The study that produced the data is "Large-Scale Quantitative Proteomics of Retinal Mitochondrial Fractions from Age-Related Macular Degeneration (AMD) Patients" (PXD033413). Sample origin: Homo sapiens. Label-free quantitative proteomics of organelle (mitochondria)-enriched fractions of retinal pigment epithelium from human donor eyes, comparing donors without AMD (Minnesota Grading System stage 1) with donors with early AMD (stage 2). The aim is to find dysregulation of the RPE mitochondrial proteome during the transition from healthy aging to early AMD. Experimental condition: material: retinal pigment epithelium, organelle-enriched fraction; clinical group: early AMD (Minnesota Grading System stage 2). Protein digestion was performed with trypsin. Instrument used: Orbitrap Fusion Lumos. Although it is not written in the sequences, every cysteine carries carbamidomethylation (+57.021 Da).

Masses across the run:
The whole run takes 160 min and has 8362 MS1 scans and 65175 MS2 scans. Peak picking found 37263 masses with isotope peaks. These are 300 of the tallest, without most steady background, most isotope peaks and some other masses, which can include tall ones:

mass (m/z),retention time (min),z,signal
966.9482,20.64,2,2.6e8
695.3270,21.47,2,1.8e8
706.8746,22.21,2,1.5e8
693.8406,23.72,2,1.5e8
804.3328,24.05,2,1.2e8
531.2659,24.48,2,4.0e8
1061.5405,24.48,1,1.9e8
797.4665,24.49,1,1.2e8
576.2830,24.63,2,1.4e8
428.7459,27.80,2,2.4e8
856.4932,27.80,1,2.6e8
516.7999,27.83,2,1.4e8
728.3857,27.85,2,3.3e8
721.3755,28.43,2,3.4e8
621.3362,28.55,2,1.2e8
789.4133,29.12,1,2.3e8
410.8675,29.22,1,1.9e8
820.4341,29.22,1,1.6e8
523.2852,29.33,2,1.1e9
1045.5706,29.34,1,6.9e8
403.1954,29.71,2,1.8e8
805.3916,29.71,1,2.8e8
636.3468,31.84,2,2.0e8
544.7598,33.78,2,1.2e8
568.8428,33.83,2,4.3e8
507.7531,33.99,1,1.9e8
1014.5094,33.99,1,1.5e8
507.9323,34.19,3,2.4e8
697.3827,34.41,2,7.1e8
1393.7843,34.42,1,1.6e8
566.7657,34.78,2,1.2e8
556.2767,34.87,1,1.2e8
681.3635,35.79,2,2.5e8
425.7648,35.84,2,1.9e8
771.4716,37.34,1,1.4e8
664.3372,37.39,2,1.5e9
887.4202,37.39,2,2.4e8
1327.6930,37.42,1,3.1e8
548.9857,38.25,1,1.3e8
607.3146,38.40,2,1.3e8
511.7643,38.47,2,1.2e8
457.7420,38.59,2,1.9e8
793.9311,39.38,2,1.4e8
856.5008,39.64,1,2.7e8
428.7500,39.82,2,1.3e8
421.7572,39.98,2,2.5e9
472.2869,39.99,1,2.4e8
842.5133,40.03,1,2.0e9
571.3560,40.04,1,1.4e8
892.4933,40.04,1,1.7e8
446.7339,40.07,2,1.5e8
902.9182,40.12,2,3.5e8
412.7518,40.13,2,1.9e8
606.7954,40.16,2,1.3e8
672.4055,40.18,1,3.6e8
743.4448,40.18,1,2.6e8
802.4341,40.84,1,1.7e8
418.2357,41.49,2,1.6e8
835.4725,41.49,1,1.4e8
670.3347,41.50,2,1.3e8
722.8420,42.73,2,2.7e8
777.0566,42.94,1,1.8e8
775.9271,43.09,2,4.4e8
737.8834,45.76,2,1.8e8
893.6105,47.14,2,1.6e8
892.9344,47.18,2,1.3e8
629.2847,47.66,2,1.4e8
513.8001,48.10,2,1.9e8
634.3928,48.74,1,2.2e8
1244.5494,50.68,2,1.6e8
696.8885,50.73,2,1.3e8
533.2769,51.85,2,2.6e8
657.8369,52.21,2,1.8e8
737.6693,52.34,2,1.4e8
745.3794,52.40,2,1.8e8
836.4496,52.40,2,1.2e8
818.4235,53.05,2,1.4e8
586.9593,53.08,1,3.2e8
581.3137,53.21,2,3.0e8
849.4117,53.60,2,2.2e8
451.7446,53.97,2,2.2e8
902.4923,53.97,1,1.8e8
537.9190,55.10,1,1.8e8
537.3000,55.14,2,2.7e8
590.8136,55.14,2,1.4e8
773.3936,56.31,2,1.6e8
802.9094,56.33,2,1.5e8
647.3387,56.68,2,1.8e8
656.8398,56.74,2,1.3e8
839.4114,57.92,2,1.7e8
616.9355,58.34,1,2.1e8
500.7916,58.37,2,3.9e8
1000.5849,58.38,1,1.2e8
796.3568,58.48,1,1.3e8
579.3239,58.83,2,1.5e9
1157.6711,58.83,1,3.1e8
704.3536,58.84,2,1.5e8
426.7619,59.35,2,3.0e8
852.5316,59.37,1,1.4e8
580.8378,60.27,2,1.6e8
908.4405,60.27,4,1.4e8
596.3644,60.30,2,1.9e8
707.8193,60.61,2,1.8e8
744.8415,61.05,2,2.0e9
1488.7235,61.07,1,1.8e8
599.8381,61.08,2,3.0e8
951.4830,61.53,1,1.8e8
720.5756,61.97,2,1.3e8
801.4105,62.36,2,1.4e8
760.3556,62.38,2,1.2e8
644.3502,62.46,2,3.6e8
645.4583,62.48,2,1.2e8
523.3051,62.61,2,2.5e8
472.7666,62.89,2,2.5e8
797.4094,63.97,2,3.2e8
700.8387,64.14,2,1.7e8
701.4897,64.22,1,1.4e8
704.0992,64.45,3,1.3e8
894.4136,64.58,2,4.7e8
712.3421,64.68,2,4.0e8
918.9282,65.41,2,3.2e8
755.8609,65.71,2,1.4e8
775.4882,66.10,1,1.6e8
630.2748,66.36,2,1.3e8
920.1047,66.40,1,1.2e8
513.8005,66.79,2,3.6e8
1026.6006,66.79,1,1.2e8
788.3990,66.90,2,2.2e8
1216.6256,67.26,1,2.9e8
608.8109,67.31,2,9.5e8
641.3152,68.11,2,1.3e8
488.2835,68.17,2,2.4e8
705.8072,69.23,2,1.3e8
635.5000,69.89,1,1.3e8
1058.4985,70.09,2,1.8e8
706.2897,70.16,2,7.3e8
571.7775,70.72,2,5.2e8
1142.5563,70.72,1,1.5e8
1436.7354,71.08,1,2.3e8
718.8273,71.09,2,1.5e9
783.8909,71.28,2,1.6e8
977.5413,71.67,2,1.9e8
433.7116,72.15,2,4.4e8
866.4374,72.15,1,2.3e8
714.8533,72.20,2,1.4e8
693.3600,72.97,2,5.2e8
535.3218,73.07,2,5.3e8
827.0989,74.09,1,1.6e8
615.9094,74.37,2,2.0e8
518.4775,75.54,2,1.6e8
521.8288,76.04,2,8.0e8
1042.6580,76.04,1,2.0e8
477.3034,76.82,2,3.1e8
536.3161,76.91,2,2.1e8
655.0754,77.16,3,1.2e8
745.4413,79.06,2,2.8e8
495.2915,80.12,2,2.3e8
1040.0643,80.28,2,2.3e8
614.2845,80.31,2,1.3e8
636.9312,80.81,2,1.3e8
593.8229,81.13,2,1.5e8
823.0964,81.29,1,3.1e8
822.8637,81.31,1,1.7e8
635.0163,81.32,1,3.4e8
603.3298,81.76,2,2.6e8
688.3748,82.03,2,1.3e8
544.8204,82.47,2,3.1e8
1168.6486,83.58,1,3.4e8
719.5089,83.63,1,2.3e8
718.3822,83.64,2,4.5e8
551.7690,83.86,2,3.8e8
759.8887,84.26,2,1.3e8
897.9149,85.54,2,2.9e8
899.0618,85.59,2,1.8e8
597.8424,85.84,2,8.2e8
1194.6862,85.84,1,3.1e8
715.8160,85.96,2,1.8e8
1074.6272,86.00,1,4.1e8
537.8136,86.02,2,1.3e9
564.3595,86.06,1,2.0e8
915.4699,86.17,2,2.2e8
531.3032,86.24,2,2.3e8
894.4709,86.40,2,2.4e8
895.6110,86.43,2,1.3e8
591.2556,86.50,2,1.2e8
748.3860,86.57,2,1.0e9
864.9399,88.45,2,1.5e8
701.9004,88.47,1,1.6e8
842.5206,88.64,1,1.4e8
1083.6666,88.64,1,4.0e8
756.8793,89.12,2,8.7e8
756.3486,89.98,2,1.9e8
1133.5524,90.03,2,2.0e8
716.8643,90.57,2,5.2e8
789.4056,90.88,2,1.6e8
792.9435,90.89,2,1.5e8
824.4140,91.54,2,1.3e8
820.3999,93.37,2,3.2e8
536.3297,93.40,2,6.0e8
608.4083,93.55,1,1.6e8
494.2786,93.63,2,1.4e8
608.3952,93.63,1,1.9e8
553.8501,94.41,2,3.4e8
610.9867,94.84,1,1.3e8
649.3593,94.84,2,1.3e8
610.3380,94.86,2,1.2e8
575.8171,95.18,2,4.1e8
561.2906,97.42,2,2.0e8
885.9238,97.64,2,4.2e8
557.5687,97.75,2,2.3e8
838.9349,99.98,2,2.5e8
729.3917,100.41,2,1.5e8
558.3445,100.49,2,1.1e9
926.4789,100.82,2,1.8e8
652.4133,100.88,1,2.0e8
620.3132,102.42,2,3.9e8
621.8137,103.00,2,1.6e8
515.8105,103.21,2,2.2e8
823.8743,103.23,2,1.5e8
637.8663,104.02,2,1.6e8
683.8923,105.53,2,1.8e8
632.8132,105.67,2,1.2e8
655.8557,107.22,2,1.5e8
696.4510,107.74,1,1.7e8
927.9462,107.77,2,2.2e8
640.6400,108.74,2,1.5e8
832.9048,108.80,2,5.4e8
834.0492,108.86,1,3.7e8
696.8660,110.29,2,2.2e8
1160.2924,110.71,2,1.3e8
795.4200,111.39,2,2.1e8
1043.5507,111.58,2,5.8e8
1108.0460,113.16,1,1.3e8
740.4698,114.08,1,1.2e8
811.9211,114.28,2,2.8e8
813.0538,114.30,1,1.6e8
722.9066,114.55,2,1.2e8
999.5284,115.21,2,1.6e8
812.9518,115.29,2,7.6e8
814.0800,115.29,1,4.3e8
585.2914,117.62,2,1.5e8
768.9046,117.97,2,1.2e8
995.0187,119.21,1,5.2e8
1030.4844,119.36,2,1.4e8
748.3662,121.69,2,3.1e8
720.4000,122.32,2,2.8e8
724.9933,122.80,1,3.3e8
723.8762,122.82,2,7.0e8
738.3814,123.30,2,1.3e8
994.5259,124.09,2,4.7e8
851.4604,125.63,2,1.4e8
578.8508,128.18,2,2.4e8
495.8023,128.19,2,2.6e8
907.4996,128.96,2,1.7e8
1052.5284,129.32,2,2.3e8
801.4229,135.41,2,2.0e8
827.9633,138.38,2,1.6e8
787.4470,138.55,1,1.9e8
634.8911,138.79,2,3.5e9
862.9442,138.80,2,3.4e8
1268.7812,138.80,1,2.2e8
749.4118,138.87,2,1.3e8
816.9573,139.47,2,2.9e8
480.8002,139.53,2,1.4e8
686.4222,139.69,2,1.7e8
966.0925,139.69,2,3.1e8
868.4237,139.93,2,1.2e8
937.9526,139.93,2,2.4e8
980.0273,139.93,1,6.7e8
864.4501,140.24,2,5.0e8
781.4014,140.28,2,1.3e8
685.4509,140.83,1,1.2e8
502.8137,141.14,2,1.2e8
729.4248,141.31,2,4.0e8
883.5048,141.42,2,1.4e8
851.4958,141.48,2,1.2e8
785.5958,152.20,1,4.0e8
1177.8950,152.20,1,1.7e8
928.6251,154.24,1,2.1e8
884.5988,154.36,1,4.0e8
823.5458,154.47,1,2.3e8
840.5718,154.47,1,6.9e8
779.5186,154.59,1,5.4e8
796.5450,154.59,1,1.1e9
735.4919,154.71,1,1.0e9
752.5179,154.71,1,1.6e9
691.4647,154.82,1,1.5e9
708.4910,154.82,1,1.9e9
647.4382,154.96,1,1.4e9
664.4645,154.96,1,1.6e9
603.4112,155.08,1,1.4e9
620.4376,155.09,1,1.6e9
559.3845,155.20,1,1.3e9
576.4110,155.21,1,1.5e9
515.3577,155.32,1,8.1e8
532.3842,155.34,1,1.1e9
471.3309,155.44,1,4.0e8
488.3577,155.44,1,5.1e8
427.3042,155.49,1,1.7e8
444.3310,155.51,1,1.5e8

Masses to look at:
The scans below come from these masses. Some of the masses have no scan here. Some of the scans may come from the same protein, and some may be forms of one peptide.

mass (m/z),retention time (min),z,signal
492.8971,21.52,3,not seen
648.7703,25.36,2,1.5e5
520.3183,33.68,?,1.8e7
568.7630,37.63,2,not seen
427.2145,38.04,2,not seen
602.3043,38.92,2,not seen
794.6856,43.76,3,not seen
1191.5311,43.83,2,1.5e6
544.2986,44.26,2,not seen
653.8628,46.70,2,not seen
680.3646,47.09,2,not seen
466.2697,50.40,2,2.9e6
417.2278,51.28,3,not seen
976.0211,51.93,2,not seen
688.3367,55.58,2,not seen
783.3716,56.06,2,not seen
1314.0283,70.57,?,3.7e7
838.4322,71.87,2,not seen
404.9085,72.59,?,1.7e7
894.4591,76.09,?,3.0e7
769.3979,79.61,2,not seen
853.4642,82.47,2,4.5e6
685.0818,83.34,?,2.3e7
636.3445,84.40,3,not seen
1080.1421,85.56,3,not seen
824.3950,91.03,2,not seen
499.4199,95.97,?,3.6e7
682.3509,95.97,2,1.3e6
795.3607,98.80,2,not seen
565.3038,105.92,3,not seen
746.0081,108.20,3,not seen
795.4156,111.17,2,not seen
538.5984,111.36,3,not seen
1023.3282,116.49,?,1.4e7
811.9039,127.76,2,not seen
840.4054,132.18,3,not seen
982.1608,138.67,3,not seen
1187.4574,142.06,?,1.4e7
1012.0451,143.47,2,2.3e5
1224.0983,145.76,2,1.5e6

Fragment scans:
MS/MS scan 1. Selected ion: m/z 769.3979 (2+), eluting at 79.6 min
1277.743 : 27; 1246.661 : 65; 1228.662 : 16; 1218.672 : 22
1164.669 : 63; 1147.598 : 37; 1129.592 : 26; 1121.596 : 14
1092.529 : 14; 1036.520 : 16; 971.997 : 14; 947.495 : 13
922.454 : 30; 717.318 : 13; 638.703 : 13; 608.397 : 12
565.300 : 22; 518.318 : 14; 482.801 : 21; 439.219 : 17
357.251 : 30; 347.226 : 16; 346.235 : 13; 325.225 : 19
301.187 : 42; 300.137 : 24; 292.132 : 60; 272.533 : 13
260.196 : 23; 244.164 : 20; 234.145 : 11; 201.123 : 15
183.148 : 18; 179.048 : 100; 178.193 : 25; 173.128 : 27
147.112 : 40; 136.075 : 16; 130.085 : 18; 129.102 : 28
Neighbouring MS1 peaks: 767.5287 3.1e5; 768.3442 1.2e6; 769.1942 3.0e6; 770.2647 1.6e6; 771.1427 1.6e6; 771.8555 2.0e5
Possible sequences:
1. KPVPPSPEDLSVIC | probable
Labelled peaks: y1 = 179.048; y2 = 292.132; b3 = 325.225; b11-H2O++ = 565.300; b9 = 947.495; b11-H2O = 1129.592; b11 = 1147.598; a12 = 1218.672; b12-H2O = 1228.662; b12 = 1246.661

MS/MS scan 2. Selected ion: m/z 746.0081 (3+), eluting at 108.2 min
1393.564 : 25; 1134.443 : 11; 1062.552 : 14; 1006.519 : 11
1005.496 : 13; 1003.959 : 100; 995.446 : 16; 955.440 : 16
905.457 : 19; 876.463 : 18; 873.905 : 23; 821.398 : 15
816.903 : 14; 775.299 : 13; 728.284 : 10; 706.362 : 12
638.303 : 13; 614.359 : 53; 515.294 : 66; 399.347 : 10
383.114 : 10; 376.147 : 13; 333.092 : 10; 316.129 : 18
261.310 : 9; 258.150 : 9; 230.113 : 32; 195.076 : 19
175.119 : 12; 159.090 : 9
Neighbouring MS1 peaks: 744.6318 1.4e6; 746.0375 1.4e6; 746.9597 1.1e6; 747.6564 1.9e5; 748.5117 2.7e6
Possible sequences:
1. TQPYDVYDQVEFDVPVGSR + a sodium ion in place of a proton (+21.982 Da) (site open) | possible
Labelled peaks: y1 = 175.119; b2 = 230.113; y5++ = 258.150; y5 = 515.294; y6 = 614.359; y15++ = 873.905; y8 = 876.463; y16++ = 955.440; y17-NH3++ = 995.446; y17++ = 1003.959; y9 = 1005.496

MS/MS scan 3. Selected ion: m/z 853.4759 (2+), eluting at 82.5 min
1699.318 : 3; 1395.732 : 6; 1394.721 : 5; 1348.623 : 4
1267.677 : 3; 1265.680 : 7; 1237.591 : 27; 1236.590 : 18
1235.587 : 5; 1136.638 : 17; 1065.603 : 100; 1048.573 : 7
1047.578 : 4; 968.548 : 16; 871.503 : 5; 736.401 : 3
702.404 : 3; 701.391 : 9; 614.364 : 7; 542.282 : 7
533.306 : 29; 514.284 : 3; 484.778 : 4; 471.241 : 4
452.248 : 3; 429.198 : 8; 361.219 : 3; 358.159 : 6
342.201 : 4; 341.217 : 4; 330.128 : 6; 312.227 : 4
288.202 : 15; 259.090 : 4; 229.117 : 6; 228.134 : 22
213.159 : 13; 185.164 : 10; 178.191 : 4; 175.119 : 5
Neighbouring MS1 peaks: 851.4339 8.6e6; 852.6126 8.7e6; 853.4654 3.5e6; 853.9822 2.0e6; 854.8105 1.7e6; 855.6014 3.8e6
Possible sequences:
1. VLVEEAPPGLSPGVSVR | confident
Labelled peaks: y1 = 175.119; a2 = 185.164; b2 = 213.159; int VE = 229.117; int EE = 259.090; b3 = 312.227; int EEA = 330.128; int LVE = 342.201; int VEE = 358.159; y3 = 361.219; int VEEA = 429.198; int PPGLS = 452.248; int LVEE = 471.241; y10++ = 484.778; y11++ = 533.306; y6 = 614.364; y7 = 701.391; y9 = 871.503; y10 = 968.548; y11-NH3 = 1048.573; y11 = 1065.603; y12 = 1136.638; y13 = 1265.680; y14 = 1394.721; y14 13C = 1395.732

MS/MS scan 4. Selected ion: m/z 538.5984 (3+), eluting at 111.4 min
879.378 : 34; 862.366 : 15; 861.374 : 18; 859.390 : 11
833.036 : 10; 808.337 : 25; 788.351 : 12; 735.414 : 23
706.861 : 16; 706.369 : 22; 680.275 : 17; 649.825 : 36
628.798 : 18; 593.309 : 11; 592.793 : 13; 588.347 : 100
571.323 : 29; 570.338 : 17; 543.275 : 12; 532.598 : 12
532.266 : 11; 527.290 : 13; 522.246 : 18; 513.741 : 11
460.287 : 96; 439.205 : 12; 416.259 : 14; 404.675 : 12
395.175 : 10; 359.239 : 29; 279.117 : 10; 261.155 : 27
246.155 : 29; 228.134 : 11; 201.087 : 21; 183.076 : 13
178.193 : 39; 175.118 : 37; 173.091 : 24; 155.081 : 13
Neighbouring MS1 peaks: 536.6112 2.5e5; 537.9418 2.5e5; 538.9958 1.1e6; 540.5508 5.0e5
Possible sequences:
1. EAINVEQAFQTIAR + an aluminium ion in place of three protons (+23.958 Da) (site open) | probable
Labelled peaks: a2 = 173.091; y1 = 175.118; b2-H2O = 183.076; b2 = 201.087; int IN = 228.134; y2 = 246.155; y3 = 359.239; y4 = 460.287; precursor-H2O+++ = 532.598; y5-H2O = 570.338; y5-NH3 = 571.323; y5 = 588.347; b6 = 680.275; y6 = 735.414; b7 = 808.337; b8-H2O = 861.374; b8 = 879.378

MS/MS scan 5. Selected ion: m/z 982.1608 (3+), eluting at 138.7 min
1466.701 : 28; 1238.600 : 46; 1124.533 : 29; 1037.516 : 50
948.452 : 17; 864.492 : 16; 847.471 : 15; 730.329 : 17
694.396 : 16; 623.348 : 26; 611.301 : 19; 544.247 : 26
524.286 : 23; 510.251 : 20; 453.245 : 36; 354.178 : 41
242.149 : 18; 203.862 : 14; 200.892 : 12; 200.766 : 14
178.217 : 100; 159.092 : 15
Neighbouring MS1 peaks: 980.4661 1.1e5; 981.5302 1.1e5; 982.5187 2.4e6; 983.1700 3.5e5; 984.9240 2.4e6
Possible sequences:
1. IQPQQVAVWPTMVDINSPESLTEAYK | probable
Labelled peaks: imm W = 159.092; b2 = 242.149; y6-NH3++ = 354.178; int PQQV = 453.245; y4 = 510.251; y5 = 611.301; int PQQVAV = 623.348; b6 = 694.396; b8-NH3 = 847.471; b8 = 864.492; y9 = 1037.516; y10 = 1124.533; y11 = 1238.600; y13 = 1466.701

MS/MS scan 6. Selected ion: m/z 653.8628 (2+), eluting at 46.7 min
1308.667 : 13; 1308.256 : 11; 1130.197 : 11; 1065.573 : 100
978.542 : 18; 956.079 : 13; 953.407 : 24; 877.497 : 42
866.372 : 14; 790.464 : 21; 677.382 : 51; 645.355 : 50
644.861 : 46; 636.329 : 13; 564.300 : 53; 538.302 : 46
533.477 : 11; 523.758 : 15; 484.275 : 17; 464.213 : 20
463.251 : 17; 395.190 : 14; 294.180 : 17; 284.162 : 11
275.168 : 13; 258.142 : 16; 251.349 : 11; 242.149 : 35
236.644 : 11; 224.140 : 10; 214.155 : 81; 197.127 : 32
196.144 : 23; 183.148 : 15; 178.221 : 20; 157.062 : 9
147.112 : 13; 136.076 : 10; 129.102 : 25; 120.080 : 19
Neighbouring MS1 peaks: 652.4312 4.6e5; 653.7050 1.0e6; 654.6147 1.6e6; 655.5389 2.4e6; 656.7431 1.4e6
Possible sequences:
1. QISTSIITSTQK | confident
Labelled peaks: y1-H2O = 129.102; y1 = 147.112; a2 = 214.155; b2-H2O = 224.140; b2 = 242.149; y2-NH3 = 258.142; y2 = 275.168; y4 = 463.251; y5 = 564.300; precursor-H2O++ = 644.861; precursor-NH3++ = 645.355; y6 = 677.382; y7 = 790.464; y8 = 877.497; y9 = 978.542; y10 = 1065.573

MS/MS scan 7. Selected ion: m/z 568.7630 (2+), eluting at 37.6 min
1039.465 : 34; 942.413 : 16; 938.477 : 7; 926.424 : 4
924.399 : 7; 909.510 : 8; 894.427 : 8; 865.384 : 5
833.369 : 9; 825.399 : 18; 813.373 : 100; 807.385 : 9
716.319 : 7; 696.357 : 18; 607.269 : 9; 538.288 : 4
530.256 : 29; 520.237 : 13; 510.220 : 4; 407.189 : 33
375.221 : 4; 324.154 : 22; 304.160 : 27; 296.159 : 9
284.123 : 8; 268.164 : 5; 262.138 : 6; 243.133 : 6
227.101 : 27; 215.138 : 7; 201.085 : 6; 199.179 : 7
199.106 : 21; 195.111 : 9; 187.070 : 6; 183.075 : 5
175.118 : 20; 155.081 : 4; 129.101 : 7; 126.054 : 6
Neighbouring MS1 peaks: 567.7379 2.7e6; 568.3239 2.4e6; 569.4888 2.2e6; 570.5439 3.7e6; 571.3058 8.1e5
Possible sequences:
1. PPEPGEPEER | confident
Labelled peaks: int PG = 155.081; y1 = 175.118; int GE = 187.070; b2 = 195.111; int PE-CO = 199.106; int PE = 227.101; int EPG = 284.123; a3 = 296.159; y2 = 304.160; b3 = 324.154; y7++ = 407.189; int PEPGE = 510.220; y9++ = 520.237; y4 = 530.256; b6 = 607.269; y6 = 716.319; y7 = 813.373; b8 = 833.369; y8-H2O = 924.399; y8 = 942.413; y9 = 1039.465

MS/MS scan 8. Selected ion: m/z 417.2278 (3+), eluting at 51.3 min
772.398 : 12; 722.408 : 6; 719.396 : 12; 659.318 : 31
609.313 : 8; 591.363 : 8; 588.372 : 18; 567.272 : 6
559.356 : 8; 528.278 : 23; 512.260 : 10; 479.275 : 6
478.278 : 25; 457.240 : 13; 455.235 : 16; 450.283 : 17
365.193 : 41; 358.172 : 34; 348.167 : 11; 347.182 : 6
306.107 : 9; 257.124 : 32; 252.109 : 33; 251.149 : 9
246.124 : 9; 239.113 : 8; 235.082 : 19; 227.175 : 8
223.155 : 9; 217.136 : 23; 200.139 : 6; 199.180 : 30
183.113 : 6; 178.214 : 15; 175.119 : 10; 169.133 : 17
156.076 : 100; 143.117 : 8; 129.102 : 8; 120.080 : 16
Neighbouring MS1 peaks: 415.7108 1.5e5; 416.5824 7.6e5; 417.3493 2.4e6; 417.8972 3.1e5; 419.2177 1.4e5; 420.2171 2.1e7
Possible sequences:
1. LLNHIMAVTTH | confident
Labelled peaks: y1 = 156.076; a2 = 199.180; int HI-CO = 223.155; b2 = 227.175; y2-H2O = 239.113; int HI = 251.149; int NH = 252.109; y2 = 257.124; y3 = 358.172; int LNH = 365.193; a4 = 450.283; y8++ = 455.235; y4 = 457.240; b4 = 478.278; y9++ = 512.260; y5 = 528.278; b5 = 591.363; y6 = 659.318; b6 = 722.408; y7 = 772.398

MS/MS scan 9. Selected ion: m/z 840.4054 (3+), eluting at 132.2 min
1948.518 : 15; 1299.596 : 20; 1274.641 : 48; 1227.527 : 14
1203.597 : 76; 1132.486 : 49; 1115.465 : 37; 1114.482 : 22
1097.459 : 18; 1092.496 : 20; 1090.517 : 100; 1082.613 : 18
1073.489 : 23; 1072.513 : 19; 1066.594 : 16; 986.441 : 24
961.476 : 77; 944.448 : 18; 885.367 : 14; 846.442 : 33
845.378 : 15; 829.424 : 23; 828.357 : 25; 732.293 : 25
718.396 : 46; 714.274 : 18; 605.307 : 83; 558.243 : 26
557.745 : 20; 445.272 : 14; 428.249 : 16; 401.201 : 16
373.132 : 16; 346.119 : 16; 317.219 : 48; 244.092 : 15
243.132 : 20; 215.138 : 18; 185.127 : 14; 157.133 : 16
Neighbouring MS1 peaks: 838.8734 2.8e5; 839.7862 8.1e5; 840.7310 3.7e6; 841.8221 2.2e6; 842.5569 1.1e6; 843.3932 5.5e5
Possible sequences:
1. WNTDNTLGTEIAIEDQICQGLK | confident
Labelled peaks: int IA-CO = 157.133; int IA = 185.127; int TL = 215.138; int EI = 243.132; int DQ = 244.092; y3 = 317.219; int CQG = 346.119; int EDQ = 373.132; int LGTE = 401.201; y4-NH3 = 428.249; y4 = 445.272; y5 = 605.307; b6-H2O = 714.274; y6 = 718.396; b6 = 732.293; b7-NH3 = 828.357; y7-NH3 = 829.424; b7 = 845.378; y7 = 846.442; b8-NH3 = 885.367; y8-NH3 = 944.448; y8 = 961.476; y9-H2O = 1072.513; y9-NH3 = 1073.489; y9 = 1090.517; b10-H2O = 1114.482; b10-NH3 = 1115.465; b10 = 1132.486; y10 = 1203.597; y11 = 1274.641; b12-NH3 = 1299.596

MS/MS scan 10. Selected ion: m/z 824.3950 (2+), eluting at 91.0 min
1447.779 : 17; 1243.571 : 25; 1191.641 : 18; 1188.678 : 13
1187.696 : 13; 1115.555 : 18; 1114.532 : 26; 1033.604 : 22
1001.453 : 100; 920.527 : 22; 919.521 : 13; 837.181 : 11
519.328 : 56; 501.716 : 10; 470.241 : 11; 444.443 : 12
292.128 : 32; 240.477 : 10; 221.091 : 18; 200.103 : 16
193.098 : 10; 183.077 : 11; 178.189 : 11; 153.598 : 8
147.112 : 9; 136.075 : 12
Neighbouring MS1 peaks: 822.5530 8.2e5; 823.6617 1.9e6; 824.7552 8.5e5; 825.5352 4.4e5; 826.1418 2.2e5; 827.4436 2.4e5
Possible sequences:
1. GYAIELPEDIEENR | probable
Labelled peaks: imm Y = 136.075; a2 = 193.098; b2 = 221.091; b3 = 292.128; y8 = 1001.453; y9 = 1114.532; y10 = 1243.571

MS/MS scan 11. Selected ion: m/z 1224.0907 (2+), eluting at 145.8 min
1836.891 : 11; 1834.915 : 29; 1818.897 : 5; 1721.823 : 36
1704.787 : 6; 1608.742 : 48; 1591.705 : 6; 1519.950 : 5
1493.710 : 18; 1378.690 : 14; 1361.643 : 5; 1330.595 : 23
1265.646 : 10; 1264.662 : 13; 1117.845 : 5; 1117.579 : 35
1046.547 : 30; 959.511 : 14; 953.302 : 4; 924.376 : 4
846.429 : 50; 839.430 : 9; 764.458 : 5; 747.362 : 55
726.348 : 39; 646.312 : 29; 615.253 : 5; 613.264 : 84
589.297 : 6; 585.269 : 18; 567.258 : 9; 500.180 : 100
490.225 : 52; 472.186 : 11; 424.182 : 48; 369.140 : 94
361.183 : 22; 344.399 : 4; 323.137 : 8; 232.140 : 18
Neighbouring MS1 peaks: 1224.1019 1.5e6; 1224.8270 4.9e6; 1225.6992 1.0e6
Possible sequences:
1. [Gln->pyro-Glu]-QAADMILLDDNFASIVTGVEEGR | confident
Labelled peaks: y2 = 232.140; y3 = 361.183; b4 = 369.140; a5 = 472.186; y4 = 490.225; b5 = 500.180; a6 = 585.269; y5 = 589.297; b6 = 613.264; y6 = 646.312; b7 = 726.348; y7 = 747.362; b8 = 839.430; y8 = 846.429; y9 = 959.511; y10 = 1046.547; y11 = 1117.579; y12 = 1264.662; b12 = 1330.595; y13 = 1378.690; y14 = 1493.710; y15-NH3 = 1591.705; y15 = 1608.742; y16-NH3 = 1704.787; y16 = 1721.823; y17 = 1834.915

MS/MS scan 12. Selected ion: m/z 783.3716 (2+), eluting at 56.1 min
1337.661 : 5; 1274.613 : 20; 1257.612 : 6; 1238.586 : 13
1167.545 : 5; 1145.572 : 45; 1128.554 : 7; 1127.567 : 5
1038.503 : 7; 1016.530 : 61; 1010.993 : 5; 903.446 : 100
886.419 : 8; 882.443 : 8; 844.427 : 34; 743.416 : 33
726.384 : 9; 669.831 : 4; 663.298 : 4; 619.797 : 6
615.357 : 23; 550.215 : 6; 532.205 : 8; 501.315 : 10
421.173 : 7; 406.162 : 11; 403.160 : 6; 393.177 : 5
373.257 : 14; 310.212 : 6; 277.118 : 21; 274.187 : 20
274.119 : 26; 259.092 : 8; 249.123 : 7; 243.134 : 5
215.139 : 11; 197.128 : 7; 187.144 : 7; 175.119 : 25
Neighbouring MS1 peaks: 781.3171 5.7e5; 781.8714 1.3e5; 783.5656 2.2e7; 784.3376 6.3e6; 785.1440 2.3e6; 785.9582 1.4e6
Possible sequences:
1. GSFEELCQNQVVR | confident
Labelled peaks: y1 = 175.119; int EL-CO = 215.139; int EL = 243.134; int FE-CO = 249.123; int EE = 259.092; b3-H2O = 274.119; y2 = 274.187; int FE = 277.118; y3 = 373.257; a4 = 393.177; b4-H2O = 403.160; int FEE = 406.162; b4 = 421.173; y4 = 501.315; b5-H2O = 532.205; b5 = 550.215; y5 = 615.357; b6 = 663.298; y6-NH3 = 726.384; y6 = 743.416; y7-NH3 = 886.419; y7 = 903.446; y8 = 1016.530; y9-H2O = 1127.567; y9-NH3 = 1128.554; y9 = 1145.572; y10 = 1274.613

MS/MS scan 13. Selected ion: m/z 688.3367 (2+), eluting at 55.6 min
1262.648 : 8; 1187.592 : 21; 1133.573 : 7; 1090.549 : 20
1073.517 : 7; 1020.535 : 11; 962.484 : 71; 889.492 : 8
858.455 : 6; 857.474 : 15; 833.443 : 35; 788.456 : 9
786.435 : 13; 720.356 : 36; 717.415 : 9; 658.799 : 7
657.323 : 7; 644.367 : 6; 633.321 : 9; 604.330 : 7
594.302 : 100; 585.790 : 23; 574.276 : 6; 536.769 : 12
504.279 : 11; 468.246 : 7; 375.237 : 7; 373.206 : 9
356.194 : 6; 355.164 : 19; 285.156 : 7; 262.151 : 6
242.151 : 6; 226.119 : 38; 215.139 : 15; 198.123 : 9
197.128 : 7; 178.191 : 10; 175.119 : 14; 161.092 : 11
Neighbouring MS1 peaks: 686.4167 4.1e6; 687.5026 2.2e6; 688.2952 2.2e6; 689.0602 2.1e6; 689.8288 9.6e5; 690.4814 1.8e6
Possible sequences:
1. TSPQELSEELSR | confident
Labelled peaks: a2 = 161.092; y1 = 175.119; int PQ-CO = 198.123; int PQ = 226.119; y2 = 262.151; int PQE = 355.164; y3 = 375.237; int PQEL = 468.246; y4 = 504.279; y9-H2O++ = 536.769; y10-NH3++ = 585.790; y10++ = 594.302; y5 = 633.321; y6 = 720.356; y7 = 833.443; y8 = 962.484; y9-NH3 = 1073.517; y9 = 1090.549; y10 = 1187.592

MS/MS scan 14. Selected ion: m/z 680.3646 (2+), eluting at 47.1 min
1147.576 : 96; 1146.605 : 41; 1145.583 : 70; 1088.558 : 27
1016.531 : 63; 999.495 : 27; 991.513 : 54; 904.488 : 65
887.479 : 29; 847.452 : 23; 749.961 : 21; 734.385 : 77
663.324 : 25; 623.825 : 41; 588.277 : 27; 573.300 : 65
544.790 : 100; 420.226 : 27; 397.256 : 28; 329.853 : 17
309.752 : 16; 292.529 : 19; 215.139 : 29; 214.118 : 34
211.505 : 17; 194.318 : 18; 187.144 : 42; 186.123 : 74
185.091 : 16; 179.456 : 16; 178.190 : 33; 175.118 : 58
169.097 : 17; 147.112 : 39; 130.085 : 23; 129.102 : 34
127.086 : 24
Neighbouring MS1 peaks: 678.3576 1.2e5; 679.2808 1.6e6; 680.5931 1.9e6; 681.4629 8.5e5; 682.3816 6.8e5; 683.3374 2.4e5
Possible sequences:
1. LTGPSGLSSYHLK | confident
Labelled peaks: y1-H2O = 129.102; y1-NH3 = 130.085; y1 = 147.112; int PS = 185.091; a2 = 187.144; b2 = 215.139; y3 = 397.256; y10++ = 544.790; y11++ = 573.300; y12++ = 623.825; y6 = 734.385; y7 = 847.452; y8 = 904.488; y9 = 991.513; y10 = 1088.558; y11 = 1145.583

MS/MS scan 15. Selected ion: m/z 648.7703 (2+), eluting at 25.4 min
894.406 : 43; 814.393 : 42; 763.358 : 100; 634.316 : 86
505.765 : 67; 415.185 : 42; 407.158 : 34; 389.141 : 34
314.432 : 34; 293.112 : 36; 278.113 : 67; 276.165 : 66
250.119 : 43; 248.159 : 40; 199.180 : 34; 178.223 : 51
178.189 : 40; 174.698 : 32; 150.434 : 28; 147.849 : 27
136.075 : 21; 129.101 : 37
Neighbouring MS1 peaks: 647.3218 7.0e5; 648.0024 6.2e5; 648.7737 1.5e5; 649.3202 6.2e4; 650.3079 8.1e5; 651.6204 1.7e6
Possible sequences:
1. ADTDMEGSVDTR | probable
Labelled peaks: y2 = 276.165; y6 = 634.316; y7 = 763.358; y8 = 894.406

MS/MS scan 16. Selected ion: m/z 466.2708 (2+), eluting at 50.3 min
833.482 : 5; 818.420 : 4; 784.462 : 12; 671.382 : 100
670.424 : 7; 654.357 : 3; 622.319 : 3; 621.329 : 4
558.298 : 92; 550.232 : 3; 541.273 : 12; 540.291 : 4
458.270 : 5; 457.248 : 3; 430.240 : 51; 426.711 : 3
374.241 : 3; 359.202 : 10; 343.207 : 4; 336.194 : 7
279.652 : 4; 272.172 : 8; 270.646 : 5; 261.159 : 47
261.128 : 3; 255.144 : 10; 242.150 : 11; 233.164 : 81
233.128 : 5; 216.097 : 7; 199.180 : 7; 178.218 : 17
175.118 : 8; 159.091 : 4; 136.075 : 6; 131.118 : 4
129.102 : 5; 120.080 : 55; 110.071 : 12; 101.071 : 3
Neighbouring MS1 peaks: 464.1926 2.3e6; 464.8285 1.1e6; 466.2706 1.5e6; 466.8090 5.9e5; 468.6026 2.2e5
Possible sequences:
1. FLIQASPR | confident
Labelled peaks: imm Q = 101.071; imm F = 120.080; y1 = 175.118; a2 = 233.164; int IQ = 242.150; y2-NH3 = 255.144; b2 = 261.159; y5-H2O++ = 270.646; y2 = 272.172; y5++ = 279.652; y6++ = 336.194; y3 = 359.202; b3 = 374.241; y4 = 430.240; y5-H2O = 540.291; y5-NH3 = 541.273; y5 = 558.298; y6-NH3 = 654.357; y6 = 671.382; y7 = 784.462

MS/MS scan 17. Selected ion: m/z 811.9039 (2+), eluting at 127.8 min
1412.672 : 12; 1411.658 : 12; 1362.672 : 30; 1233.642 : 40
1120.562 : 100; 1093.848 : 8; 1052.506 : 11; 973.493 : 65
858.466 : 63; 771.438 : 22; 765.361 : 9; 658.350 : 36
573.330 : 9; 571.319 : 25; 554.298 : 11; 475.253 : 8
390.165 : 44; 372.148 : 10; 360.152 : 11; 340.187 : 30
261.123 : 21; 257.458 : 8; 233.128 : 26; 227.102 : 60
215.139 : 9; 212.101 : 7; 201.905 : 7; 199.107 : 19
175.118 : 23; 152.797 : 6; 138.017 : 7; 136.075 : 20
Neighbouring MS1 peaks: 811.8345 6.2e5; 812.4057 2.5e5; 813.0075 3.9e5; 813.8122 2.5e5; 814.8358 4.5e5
Possible sequences:
1. YPELFDSLSPEAVR | confident
Labelled peaks: imm Y = 136.075; y1 = 175.118; int PE-CO = 199.107; int PE = 227.102; a2 = 233.128; b2 = 261.123; int PEL = 340.187; b3 = 390.165; y5 = 571.319; y6 = 658.350; y7 = 771.438; y8 = 858.466; y9 = 973.493; y10 = 1120.562; y11 = 1233.642

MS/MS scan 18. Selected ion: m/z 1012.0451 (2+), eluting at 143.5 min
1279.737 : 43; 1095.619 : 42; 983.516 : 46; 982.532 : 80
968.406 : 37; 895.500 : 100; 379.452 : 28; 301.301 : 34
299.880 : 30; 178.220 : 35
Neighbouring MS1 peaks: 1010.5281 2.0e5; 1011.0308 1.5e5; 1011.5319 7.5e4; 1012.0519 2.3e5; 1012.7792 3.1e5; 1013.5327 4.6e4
Possible sequences:
1. SVEELWALLSPLPGGALDR | possible
Labelled peaks: y9 = 895.500; y10 = 982.532; y11 = 1095.619; y13 = 1279.737

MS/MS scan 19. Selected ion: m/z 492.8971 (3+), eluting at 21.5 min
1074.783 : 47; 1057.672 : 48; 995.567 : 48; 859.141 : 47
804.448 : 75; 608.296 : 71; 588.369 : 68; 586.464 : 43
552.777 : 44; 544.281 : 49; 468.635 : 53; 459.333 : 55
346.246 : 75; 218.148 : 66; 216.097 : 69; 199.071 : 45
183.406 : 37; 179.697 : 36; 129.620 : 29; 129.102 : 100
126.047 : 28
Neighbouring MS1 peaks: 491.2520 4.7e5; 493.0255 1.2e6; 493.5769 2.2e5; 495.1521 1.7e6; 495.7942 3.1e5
Possible sequences:
1. NEEEGNSEEIKAK | confident
Labelled peaks: y1-H2O = 129.102; a2 = 216.097; y2 = 218.148; y3 = 346.246; y4 = 459.333; y10++ = 552.777; y5 = 588.369; y11-H2O++ = 608.296; y7 = 804.448

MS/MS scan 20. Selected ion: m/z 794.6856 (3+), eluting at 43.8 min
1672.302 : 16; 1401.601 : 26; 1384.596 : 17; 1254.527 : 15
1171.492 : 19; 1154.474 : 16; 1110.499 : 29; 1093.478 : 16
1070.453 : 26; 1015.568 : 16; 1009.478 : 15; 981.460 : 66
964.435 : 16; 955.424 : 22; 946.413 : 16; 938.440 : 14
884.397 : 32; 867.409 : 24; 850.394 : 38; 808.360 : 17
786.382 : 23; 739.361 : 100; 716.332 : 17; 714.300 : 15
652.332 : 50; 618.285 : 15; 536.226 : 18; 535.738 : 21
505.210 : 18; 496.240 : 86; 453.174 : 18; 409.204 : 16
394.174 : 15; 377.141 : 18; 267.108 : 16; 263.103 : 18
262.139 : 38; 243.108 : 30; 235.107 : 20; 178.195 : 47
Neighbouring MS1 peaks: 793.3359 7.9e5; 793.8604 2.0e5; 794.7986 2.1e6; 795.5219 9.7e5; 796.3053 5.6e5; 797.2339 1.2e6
Possible sequences:
1. FDNQIHEADTTENQSGVSFDK | confident
Labelled peaks: a2 = 235.107; int NQ = 243.108; y2 = 262.139; b2 = 263.103; int HE = 267.108; b3 = 377.141; y3 = 409.204; int HEAD = 453.174; y4 = 496.240; b4 = 505.210; b9++ = 535.738; b5 = 618.285; y6 = 652.332; y7 = 739.361; y8-NH3 = 850.394; y8 = 867.409; b7 = 884.397; b8 = 955.424; y9-NH3 = 964.435; y9 = 981.460; b9 = 1070.453; y10-NH3 = 1093.478; y10 = 1110.499; b10-NH3 = 1154.474; b10 = 1171.492; b11-H2O = 1254.527; b12 = 1401.601

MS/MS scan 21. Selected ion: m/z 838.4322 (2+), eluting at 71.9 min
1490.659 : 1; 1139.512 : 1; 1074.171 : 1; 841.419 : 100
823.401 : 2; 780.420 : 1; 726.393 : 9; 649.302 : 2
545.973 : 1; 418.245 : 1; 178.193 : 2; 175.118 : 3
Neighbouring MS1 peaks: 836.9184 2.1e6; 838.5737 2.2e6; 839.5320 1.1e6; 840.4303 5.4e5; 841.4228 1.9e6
Possible sequences:
1. ASAPISQWSSSRRSR | possible
Labelled peaks: y1 = 175.118; y3 = 418.245; b8-H2O = 823.401; b8 = 841.419

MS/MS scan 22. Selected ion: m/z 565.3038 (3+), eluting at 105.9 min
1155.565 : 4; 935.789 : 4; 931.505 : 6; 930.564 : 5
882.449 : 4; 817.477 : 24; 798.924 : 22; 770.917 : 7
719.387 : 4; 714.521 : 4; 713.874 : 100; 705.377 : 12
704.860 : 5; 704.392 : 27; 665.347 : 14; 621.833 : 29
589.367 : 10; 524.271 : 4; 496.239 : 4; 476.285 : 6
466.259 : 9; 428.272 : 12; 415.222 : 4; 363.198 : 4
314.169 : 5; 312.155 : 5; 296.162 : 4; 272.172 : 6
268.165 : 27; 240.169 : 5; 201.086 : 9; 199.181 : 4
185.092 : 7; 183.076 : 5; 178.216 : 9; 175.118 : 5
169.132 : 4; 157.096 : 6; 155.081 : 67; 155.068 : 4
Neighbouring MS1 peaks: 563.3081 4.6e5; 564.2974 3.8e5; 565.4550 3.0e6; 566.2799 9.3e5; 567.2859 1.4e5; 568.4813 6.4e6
Possible sequences:
1. PGLPSPVDFLAGDRPR | confident
Labelled peaks: b2 = 155.081; int PS-CO = 157.096; y1 = 175.118; int PS = 185.092; a3 = 240.169; b3 = 268.165; y2 = 272.172; int PVD = 312.155; y3 = 428.272; y8++ = 466.259; int PSPVD = 496.239; y11++ = 621.833; y12++ = 665.347; y13-H2O++ = 704.860; y13++ = 713.874; y15++ = 798.924; y8 = 931.505

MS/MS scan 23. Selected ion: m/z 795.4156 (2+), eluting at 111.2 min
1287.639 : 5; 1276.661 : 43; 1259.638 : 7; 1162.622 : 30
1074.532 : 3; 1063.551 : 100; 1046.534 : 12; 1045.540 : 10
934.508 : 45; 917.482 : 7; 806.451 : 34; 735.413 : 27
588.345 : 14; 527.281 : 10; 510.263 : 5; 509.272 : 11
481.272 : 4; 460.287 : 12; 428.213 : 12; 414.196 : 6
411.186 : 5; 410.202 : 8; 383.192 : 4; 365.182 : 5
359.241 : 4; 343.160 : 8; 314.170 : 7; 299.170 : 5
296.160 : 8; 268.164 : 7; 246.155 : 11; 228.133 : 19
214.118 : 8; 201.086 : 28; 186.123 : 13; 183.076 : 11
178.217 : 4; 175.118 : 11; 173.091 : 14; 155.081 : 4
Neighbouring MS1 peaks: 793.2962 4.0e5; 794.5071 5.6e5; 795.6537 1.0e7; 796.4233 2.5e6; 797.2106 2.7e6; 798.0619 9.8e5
Relative to scan 4, this peptide measures about 23.96 Da lighter. Shared peaks include scan 4's b2, y1, y2, y3, y4, y5 and y6.
Possible sequences:
1. EAINVEQAFQTIAR | confident
Labelled peaks: a2 = 173.091; y1 = 175.118; b2-H2O = 183.076; int NV-CO = 186.123; b2 = 201.086; int NV = 214.118; int IN = 228.133; y2 = 246.155; b3-H2O = 296.160; int AIN = 299.170; b3 = 314.170; int NVE = 343.160; y3 = 359.241; b4-H2O = 410.202; b4-NH3 = 411.186; b4 = 428.213; y4 = 460.287; b5-H2O = 509.272; b5 = 527.281; y5 = 588.345; y6 = 735.413; y7 = 806.451; y8-NH3 = 917.482; y8 = 934.508; y9-H2O = 1045.540; y9-H2O 13C = 1046.534; y9 = 1063.551; y10 = 1162.622; y11-NH3 = 1259.638; y11 = 1276.661

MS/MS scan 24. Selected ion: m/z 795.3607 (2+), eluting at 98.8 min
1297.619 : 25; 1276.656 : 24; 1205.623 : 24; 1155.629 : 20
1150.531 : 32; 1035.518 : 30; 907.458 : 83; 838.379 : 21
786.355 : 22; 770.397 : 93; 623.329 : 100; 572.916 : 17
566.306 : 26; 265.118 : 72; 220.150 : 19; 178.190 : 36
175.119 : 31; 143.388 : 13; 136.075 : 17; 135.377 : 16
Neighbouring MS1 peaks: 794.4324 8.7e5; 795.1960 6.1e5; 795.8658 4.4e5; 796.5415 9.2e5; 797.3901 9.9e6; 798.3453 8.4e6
Possible sequences:
1. EYFDQHFGPFFR | confident
Labelled peaks: imm Y = 136.075; y1 = 175.119; a2 = 265.118; y4 = 566.306; y5 = 623.329; y6 = 770.397; precursor-H2O++ = 786.355; y7 = 907.458; y8 = 1035.518; y9 = 1150.531; y10 = 1297.619

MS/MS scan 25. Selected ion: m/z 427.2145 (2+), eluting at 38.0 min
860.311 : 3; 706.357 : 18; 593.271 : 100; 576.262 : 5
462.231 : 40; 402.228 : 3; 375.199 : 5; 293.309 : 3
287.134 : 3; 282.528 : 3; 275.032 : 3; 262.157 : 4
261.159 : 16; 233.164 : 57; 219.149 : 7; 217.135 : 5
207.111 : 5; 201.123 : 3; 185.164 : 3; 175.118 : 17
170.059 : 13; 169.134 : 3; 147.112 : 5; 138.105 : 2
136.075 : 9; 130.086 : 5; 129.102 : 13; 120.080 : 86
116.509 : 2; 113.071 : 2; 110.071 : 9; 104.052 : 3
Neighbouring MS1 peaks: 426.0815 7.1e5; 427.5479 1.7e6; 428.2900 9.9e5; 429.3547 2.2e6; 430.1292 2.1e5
Possible sequences:
1. FLMSAER | confident
Labelled peaks: imm M = 104.052; imm F = 120.080; y1 = 175.118; a2 = 233.164; b2 = 261.159; y2-NH3 = 287.134; y3 = 375.199; y4 = 462.231; y5 = 593.271; y6 = 706.357

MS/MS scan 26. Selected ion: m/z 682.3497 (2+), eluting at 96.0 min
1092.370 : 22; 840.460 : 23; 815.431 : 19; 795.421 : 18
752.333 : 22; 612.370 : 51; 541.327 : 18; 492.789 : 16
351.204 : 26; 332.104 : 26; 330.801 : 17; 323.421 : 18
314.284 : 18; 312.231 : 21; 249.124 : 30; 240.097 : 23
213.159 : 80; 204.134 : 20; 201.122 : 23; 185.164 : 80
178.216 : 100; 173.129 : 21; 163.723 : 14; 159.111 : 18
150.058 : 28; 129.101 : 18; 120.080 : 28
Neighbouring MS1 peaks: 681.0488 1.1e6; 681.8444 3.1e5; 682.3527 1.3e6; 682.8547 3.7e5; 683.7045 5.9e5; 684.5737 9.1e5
Possible sequences:
1. VIVTGAAPMSTSVM | confident
Labelled peaks: y1 = 150.058; int VT-CO = 173.129; a2 = 185.164; int VT = 201.122; b2 = 213.159; y2 = 249.124; b3 = 312.231; b6 = 541.327; b7 = 612.370; y7 = 752.333; b9 = 840.460

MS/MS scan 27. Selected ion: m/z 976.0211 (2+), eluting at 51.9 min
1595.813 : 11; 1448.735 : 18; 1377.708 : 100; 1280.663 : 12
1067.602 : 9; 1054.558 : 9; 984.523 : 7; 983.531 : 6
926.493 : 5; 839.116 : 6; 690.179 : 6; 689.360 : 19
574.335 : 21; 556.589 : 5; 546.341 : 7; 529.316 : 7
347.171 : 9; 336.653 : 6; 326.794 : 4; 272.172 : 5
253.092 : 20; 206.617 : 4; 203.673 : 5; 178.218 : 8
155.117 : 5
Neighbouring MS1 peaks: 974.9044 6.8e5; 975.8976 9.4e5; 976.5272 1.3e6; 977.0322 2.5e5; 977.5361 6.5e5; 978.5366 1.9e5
Possible sequences:
1. KVQFAPPEAGPGPSAQTIR | probable
Labelled peaks: int QFA = 347.171; a5 = 546.341; b5 = 574.335; y14++ = 689.360; y9 = 926.493; y10 = 983.531; y11 = 1054.558; y13 = 1280.663; y14 = 1377.708; y15 = 1448.735; y16 = 1595.813

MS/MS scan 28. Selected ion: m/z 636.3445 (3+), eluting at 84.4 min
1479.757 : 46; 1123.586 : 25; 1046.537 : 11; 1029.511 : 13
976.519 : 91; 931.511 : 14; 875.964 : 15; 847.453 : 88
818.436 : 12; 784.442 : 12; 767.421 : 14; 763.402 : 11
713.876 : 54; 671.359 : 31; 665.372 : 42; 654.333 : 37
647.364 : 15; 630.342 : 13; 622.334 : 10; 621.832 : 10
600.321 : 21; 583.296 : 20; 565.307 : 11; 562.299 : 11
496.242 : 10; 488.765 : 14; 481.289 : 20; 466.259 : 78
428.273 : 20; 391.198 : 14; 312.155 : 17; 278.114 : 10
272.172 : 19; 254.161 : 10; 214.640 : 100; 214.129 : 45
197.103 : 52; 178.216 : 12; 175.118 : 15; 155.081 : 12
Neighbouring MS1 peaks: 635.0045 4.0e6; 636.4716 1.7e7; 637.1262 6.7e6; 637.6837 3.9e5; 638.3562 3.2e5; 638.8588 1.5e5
Compared with scan 22, this peptide measures about 213.12 Da heavier. Recurring here: scan 22's y1, y2, y3, y8, y8++, y11++ and y13++. Moved by the same mass: scan 22's b3 to 481.289 (b5 here).
Possible sequences:
1. GRPGLPSPVDFLAGDRPR | confident
Labelled peaks: int PG = 155.081; y1 = 175.118; b2-NH3 = 197.103; b2 = 214.129; y3++ = 214.640; y2-H2O = 254.161; y2 = 272.172; int PVD = 312.155; y3 = 428.273; y8++ = 466.259; b5 = 481.289; b10++ = 488.765; int PSPVD = 496.242; b11++ = 562.299; y16+++ = 565.307; y5-NH3 = 583.296; y5 = 600.321; y11++ = 621.832; y11++ 13C = 622.334; precursor-H2O+++ = 630.342; b7-H2O = 647.364; y6-NH3 = 654.333; b7 = 665.372; y6 = 671.359; y13++ = 713.876; y7-NH3 = 767.421; y7 = 784.442; b16++ = 818.436; y16++ = 847.453; y8 = 931.511; b10 = 976.519; y9-NH3 = 1029.511; y9 = 1046.537; b11 = 1123.586; b15 = 1479.757

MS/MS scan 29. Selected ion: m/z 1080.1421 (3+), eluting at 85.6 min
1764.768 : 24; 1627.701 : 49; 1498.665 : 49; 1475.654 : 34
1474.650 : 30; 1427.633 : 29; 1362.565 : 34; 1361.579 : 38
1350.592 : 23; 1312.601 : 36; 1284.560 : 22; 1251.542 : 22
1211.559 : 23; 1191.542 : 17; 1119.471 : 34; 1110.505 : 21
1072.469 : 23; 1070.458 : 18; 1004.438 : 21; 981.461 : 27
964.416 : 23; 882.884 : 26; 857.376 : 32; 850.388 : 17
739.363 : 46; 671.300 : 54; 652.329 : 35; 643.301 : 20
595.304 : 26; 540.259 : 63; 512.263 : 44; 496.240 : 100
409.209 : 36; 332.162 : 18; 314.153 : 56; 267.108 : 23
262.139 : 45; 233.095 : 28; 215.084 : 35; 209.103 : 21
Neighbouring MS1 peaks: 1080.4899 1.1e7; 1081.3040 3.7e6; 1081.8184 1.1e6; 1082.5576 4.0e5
Relative to scan 20, the neutral mass is about 856.37 Da heavier. Recurring here: scan 20's y2, y3, y4, y6, y7, y9 and y10. Moved by the same mass: scan 20's b2 to 1119.471 (b9 here), b4 to 1361.579 (b11 here), b5 to 1474.650 (b12 here).
Possible sequences:
1. MTVAHMWFDNQIHEADTTENQSGVSFDK | confident
Labelled peaks: int AH = 209.103; b2-H2O = 215.084; b2 = 233.095; y2 = 262.139; int HE = 267.108; b3-H2O = 314.153; b3 = 332.162; y3 = 409.209; y4 = 496.240; a5 = 512.263; b5 = 540.259; y5 = 595.304; a6 = 643.301; y6 = 652.329; b6 = 671.300; y7 = 739.363; y8-NH3 = 850.388; b7 = 857.376; y16++ = 882.884; y9 = 981.461; b8 = 1004.438; y10 = 1110.505; b9 = 1119.471; y21++ = 1191.542; y11 = 1211.559; y22++ = 1284.560; y12 = 1312.601; b11 = 1361.579; y13 = 1427.633; b12 = 1474.650; b12 13C = 1475.654; y14 = 1498.665; y15 = 1627.701; y16 = 1764.768

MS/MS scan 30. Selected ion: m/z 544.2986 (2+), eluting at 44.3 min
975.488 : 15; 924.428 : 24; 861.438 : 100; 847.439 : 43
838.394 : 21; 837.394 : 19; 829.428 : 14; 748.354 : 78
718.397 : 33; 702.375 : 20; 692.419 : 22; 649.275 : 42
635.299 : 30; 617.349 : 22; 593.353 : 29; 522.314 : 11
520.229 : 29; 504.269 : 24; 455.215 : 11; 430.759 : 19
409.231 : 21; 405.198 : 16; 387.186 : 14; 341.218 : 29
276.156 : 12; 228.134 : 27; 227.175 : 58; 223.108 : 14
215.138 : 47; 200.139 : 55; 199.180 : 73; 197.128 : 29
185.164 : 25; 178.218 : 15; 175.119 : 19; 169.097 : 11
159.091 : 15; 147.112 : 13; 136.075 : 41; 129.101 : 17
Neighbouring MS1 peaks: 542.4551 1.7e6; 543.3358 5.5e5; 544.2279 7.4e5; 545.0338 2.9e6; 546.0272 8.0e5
Possible sequences:
1. LIIVEGCQR | confident
Labelled peaks: y1 = 175.119; a2 = 199.180; b2 = 227.175; y4 = 520.229; y5 = 649.275; y6 = 748.354; y7 = 861.438

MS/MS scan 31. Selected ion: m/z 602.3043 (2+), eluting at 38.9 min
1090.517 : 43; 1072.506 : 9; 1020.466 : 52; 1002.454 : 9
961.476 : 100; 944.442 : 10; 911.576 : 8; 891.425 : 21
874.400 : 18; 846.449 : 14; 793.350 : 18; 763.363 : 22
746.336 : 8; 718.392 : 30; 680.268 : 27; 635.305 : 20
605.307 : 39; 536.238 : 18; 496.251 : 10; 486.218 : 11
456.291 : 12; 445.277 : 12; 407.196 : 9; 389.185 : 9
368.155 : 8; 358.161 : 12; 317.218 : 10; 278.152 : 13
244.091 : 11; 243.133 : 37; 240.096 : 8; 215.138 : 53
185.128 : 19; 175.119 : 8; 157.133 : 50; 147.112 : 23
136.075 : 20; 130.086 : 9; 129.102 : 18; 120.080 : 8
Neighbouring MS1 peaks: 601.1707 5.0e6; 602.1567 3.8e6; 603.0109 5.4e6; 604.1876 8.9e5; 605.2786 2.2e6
Against scan 9, this peptide measures about 1315.60 Da lighter. Recurring here: scan 9's y3, y4, y5, y6, y7, y8 and y9.
Possible sequences:
1. IEDQICQGLK | confident
Labelled peaks: y1-H2O = 129.102; y1-NH3 = 130.086; y1 = 147.112; a2 = 215.138; b2 = 243.133; int DQ = 244.091; y3 = 317.218; b3 = 358.161; y4 = 445.277; b4 = 486.218; y5 = 605.307; y6 = 718.392; y7 = 846.449; y8-NH3 = 944.442; y8 = 961.476; y9-H2O = 1072.506; y9 = 1090.517

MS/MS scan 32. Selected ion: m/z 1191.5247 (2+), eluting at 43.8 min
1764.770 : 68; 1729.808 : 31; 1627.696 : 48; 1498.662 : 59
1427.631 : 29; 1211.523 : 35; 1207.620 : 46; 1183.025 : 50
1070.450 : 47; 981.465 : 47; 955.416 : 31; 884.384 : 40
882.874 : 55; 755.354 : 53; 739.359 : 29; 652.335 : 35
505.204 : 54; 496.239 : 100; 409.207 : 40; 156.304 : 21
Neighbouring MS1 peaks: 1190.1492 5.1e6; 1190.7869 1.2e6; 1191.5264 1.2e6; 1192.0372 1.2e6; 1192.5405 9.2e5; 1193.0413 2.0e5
Same neutral mass as scan 20, at another charge and at about the same time. Recurring here: scan 20's b7, b8, b9, y3, y4, y6, y7 and y9.
Possible sequences:
1. FDNQIHEADTTENQSGVSFDK | confident
Labelled peaks: y3 = 409.207; y4 = 496.239; b4 = 505.204; y6 = 652.335; y7 = 739.359; b6 = 755.354; y16++ = 882.874; b7 = 884.384; b8 = 955.416; y9 = 981.465; b9 = 1070.450; precursor-NH3++ = 1183.025; y13 = 1427.631; y14 = 1498.662; y15 = 1627.696; y16 = 1764.770

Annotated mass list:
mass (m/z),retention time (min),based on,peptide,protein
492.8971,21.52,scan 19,NEEEGNSEEIKAK,ZMPSTE24
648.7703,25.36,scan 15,ADTDMEGSVDTR,ABCA7
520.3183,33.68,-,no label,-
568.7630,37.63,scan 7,PPEPGEPEER,COX20
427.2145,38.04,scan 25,FLMSAER,VWA8
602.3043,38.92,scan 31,IEDQICQGLK,VDAC2
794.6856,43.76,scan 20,FDNQIHEADTTENQSGVSFDK,ATP1A1
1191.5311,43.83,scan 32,FDNQIHEADTTENQSGVSFDK,ATP1A1
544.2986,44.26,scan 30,LIIVEGCQR,ATP1A1 (or a close relative)
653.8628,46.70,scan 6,QISTSIITSTQK,MT-ND5
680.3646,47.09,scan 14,LTGPSGLSSYHLK,ITPRIP
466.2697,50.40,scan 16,FLIQASPR,RAB7A
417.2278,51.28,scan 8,LLNHIMAVTTH,NDUFS2
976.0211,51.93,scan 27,KVQFAPPEAGPGPSAQTIR,ARR3
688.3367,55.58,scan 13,TSPQELSEELSR,NEDD4L
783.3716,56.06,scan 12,GSFEELCQNQVVR,ACSL5
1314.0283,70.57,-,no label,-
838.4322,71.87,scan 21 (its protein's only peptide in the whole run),ASAPISQWSSSRRSR (uncertain),"MYCT1, if the peptide is right (rests on one peptide)"
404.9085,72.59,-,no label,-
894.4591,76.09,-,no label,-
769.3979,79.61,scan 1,KPVPPSPEDLSVIC,ACSL5
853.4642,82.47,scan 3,VLVEEAPPGLSPGVSVR,ABCA7
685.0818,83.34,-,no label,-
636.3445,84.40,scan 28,GRPGLPSPVDFLAGDRPR,STRA6
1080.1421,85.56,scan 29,MTVAHMWFDNQIHEADTTENQSGVSFDK,ATP1A1
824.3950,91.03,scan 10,GYAIELPEDIEENR,TDRKH
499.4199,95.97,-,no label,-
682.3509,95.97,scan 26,VIVTGAAPMSTSVM,ACSL5
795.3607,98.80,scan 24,EYFDQHFGPFFR,NPC1
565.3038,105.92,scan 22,PGLPSPVDFLAGDRPR,STRA6
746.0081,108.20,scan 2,"TQPYDVYDQVEFDVPVGSR plus a sodium ion in place of a proton (+21.982 Da), site not determined (only a guess)","NDUFS2, if the peptide is right"
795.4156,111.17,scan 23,EAINVEQAFQTIAR,RAB7A
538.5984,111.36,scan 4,"EAINVEQAFQTIAR plus an aluminium ion in place of three protons (+23.958 Da), site not determined",RAB7A
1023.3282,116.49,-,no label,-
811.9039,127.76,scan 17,YPELFDSLSPEAVR,RLBP1
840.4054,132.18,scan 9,WNTDNTLGTEIAIEDQICQGLK,VDAC2
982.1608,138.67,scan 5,IQPQQVAVWPTMVDINSPESLTEAYK,ACOX1
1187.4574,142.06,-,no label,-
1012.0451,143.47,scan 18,SVEELWALLSPLPGGALDR (uncertain),"ABCA7, if the peptide is right"
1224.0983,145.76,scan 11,[Gln->pyro-Glu]-QAADMILLDDNFASIVTGVEEGR,ATP1A1 (or a close relative)

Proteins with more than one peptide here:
- Scans 1, 12 and 26: 3 peptides of Long-chain-fatty-acid--CoA ligase 5 (ACSL5, Q9ULC5). These scans cover residues 246-259, 415-428 and 604-616 of its 683 residues.
- Scans 3 and 15: 2 peptides of Phospholipid-transporting ATPase ABCA7 (ABCA7, Q8IZY2). These scans cover residues 794-810 and 1050-1061 of its 2146 residues. Scan 18 may belong here too.
- Scans 4, 16 and 23: 2 peptides of Ras-related protein Rab-7a (RAB7A, P51149). These scans cover residues 106-113 and 158-171 of its 207 residues.
- Scans 9 and 31: 2 peptides of Non-selective voltage-gated ion channel VDAC2 (VDAC2, P45880). These scans cover residues 86-107 of its 294 residues.
- Scans 11, 20, 29, 30 and 32: 4 peptides of Sodium/potassium-transporting ATPase subunit alpha-1 (ATP1A1, P05023). These scans cover residues 386-413, 699-707 and 744-766 of its 1023 residues. 2 of the peptides could also come from a close relative.
- Scans 22 and 28: 2 peptides of Receptor for retinol uptake STRA6 (STRA6, Q9BX79). These scans cover residues 83-100 of its 667 residues.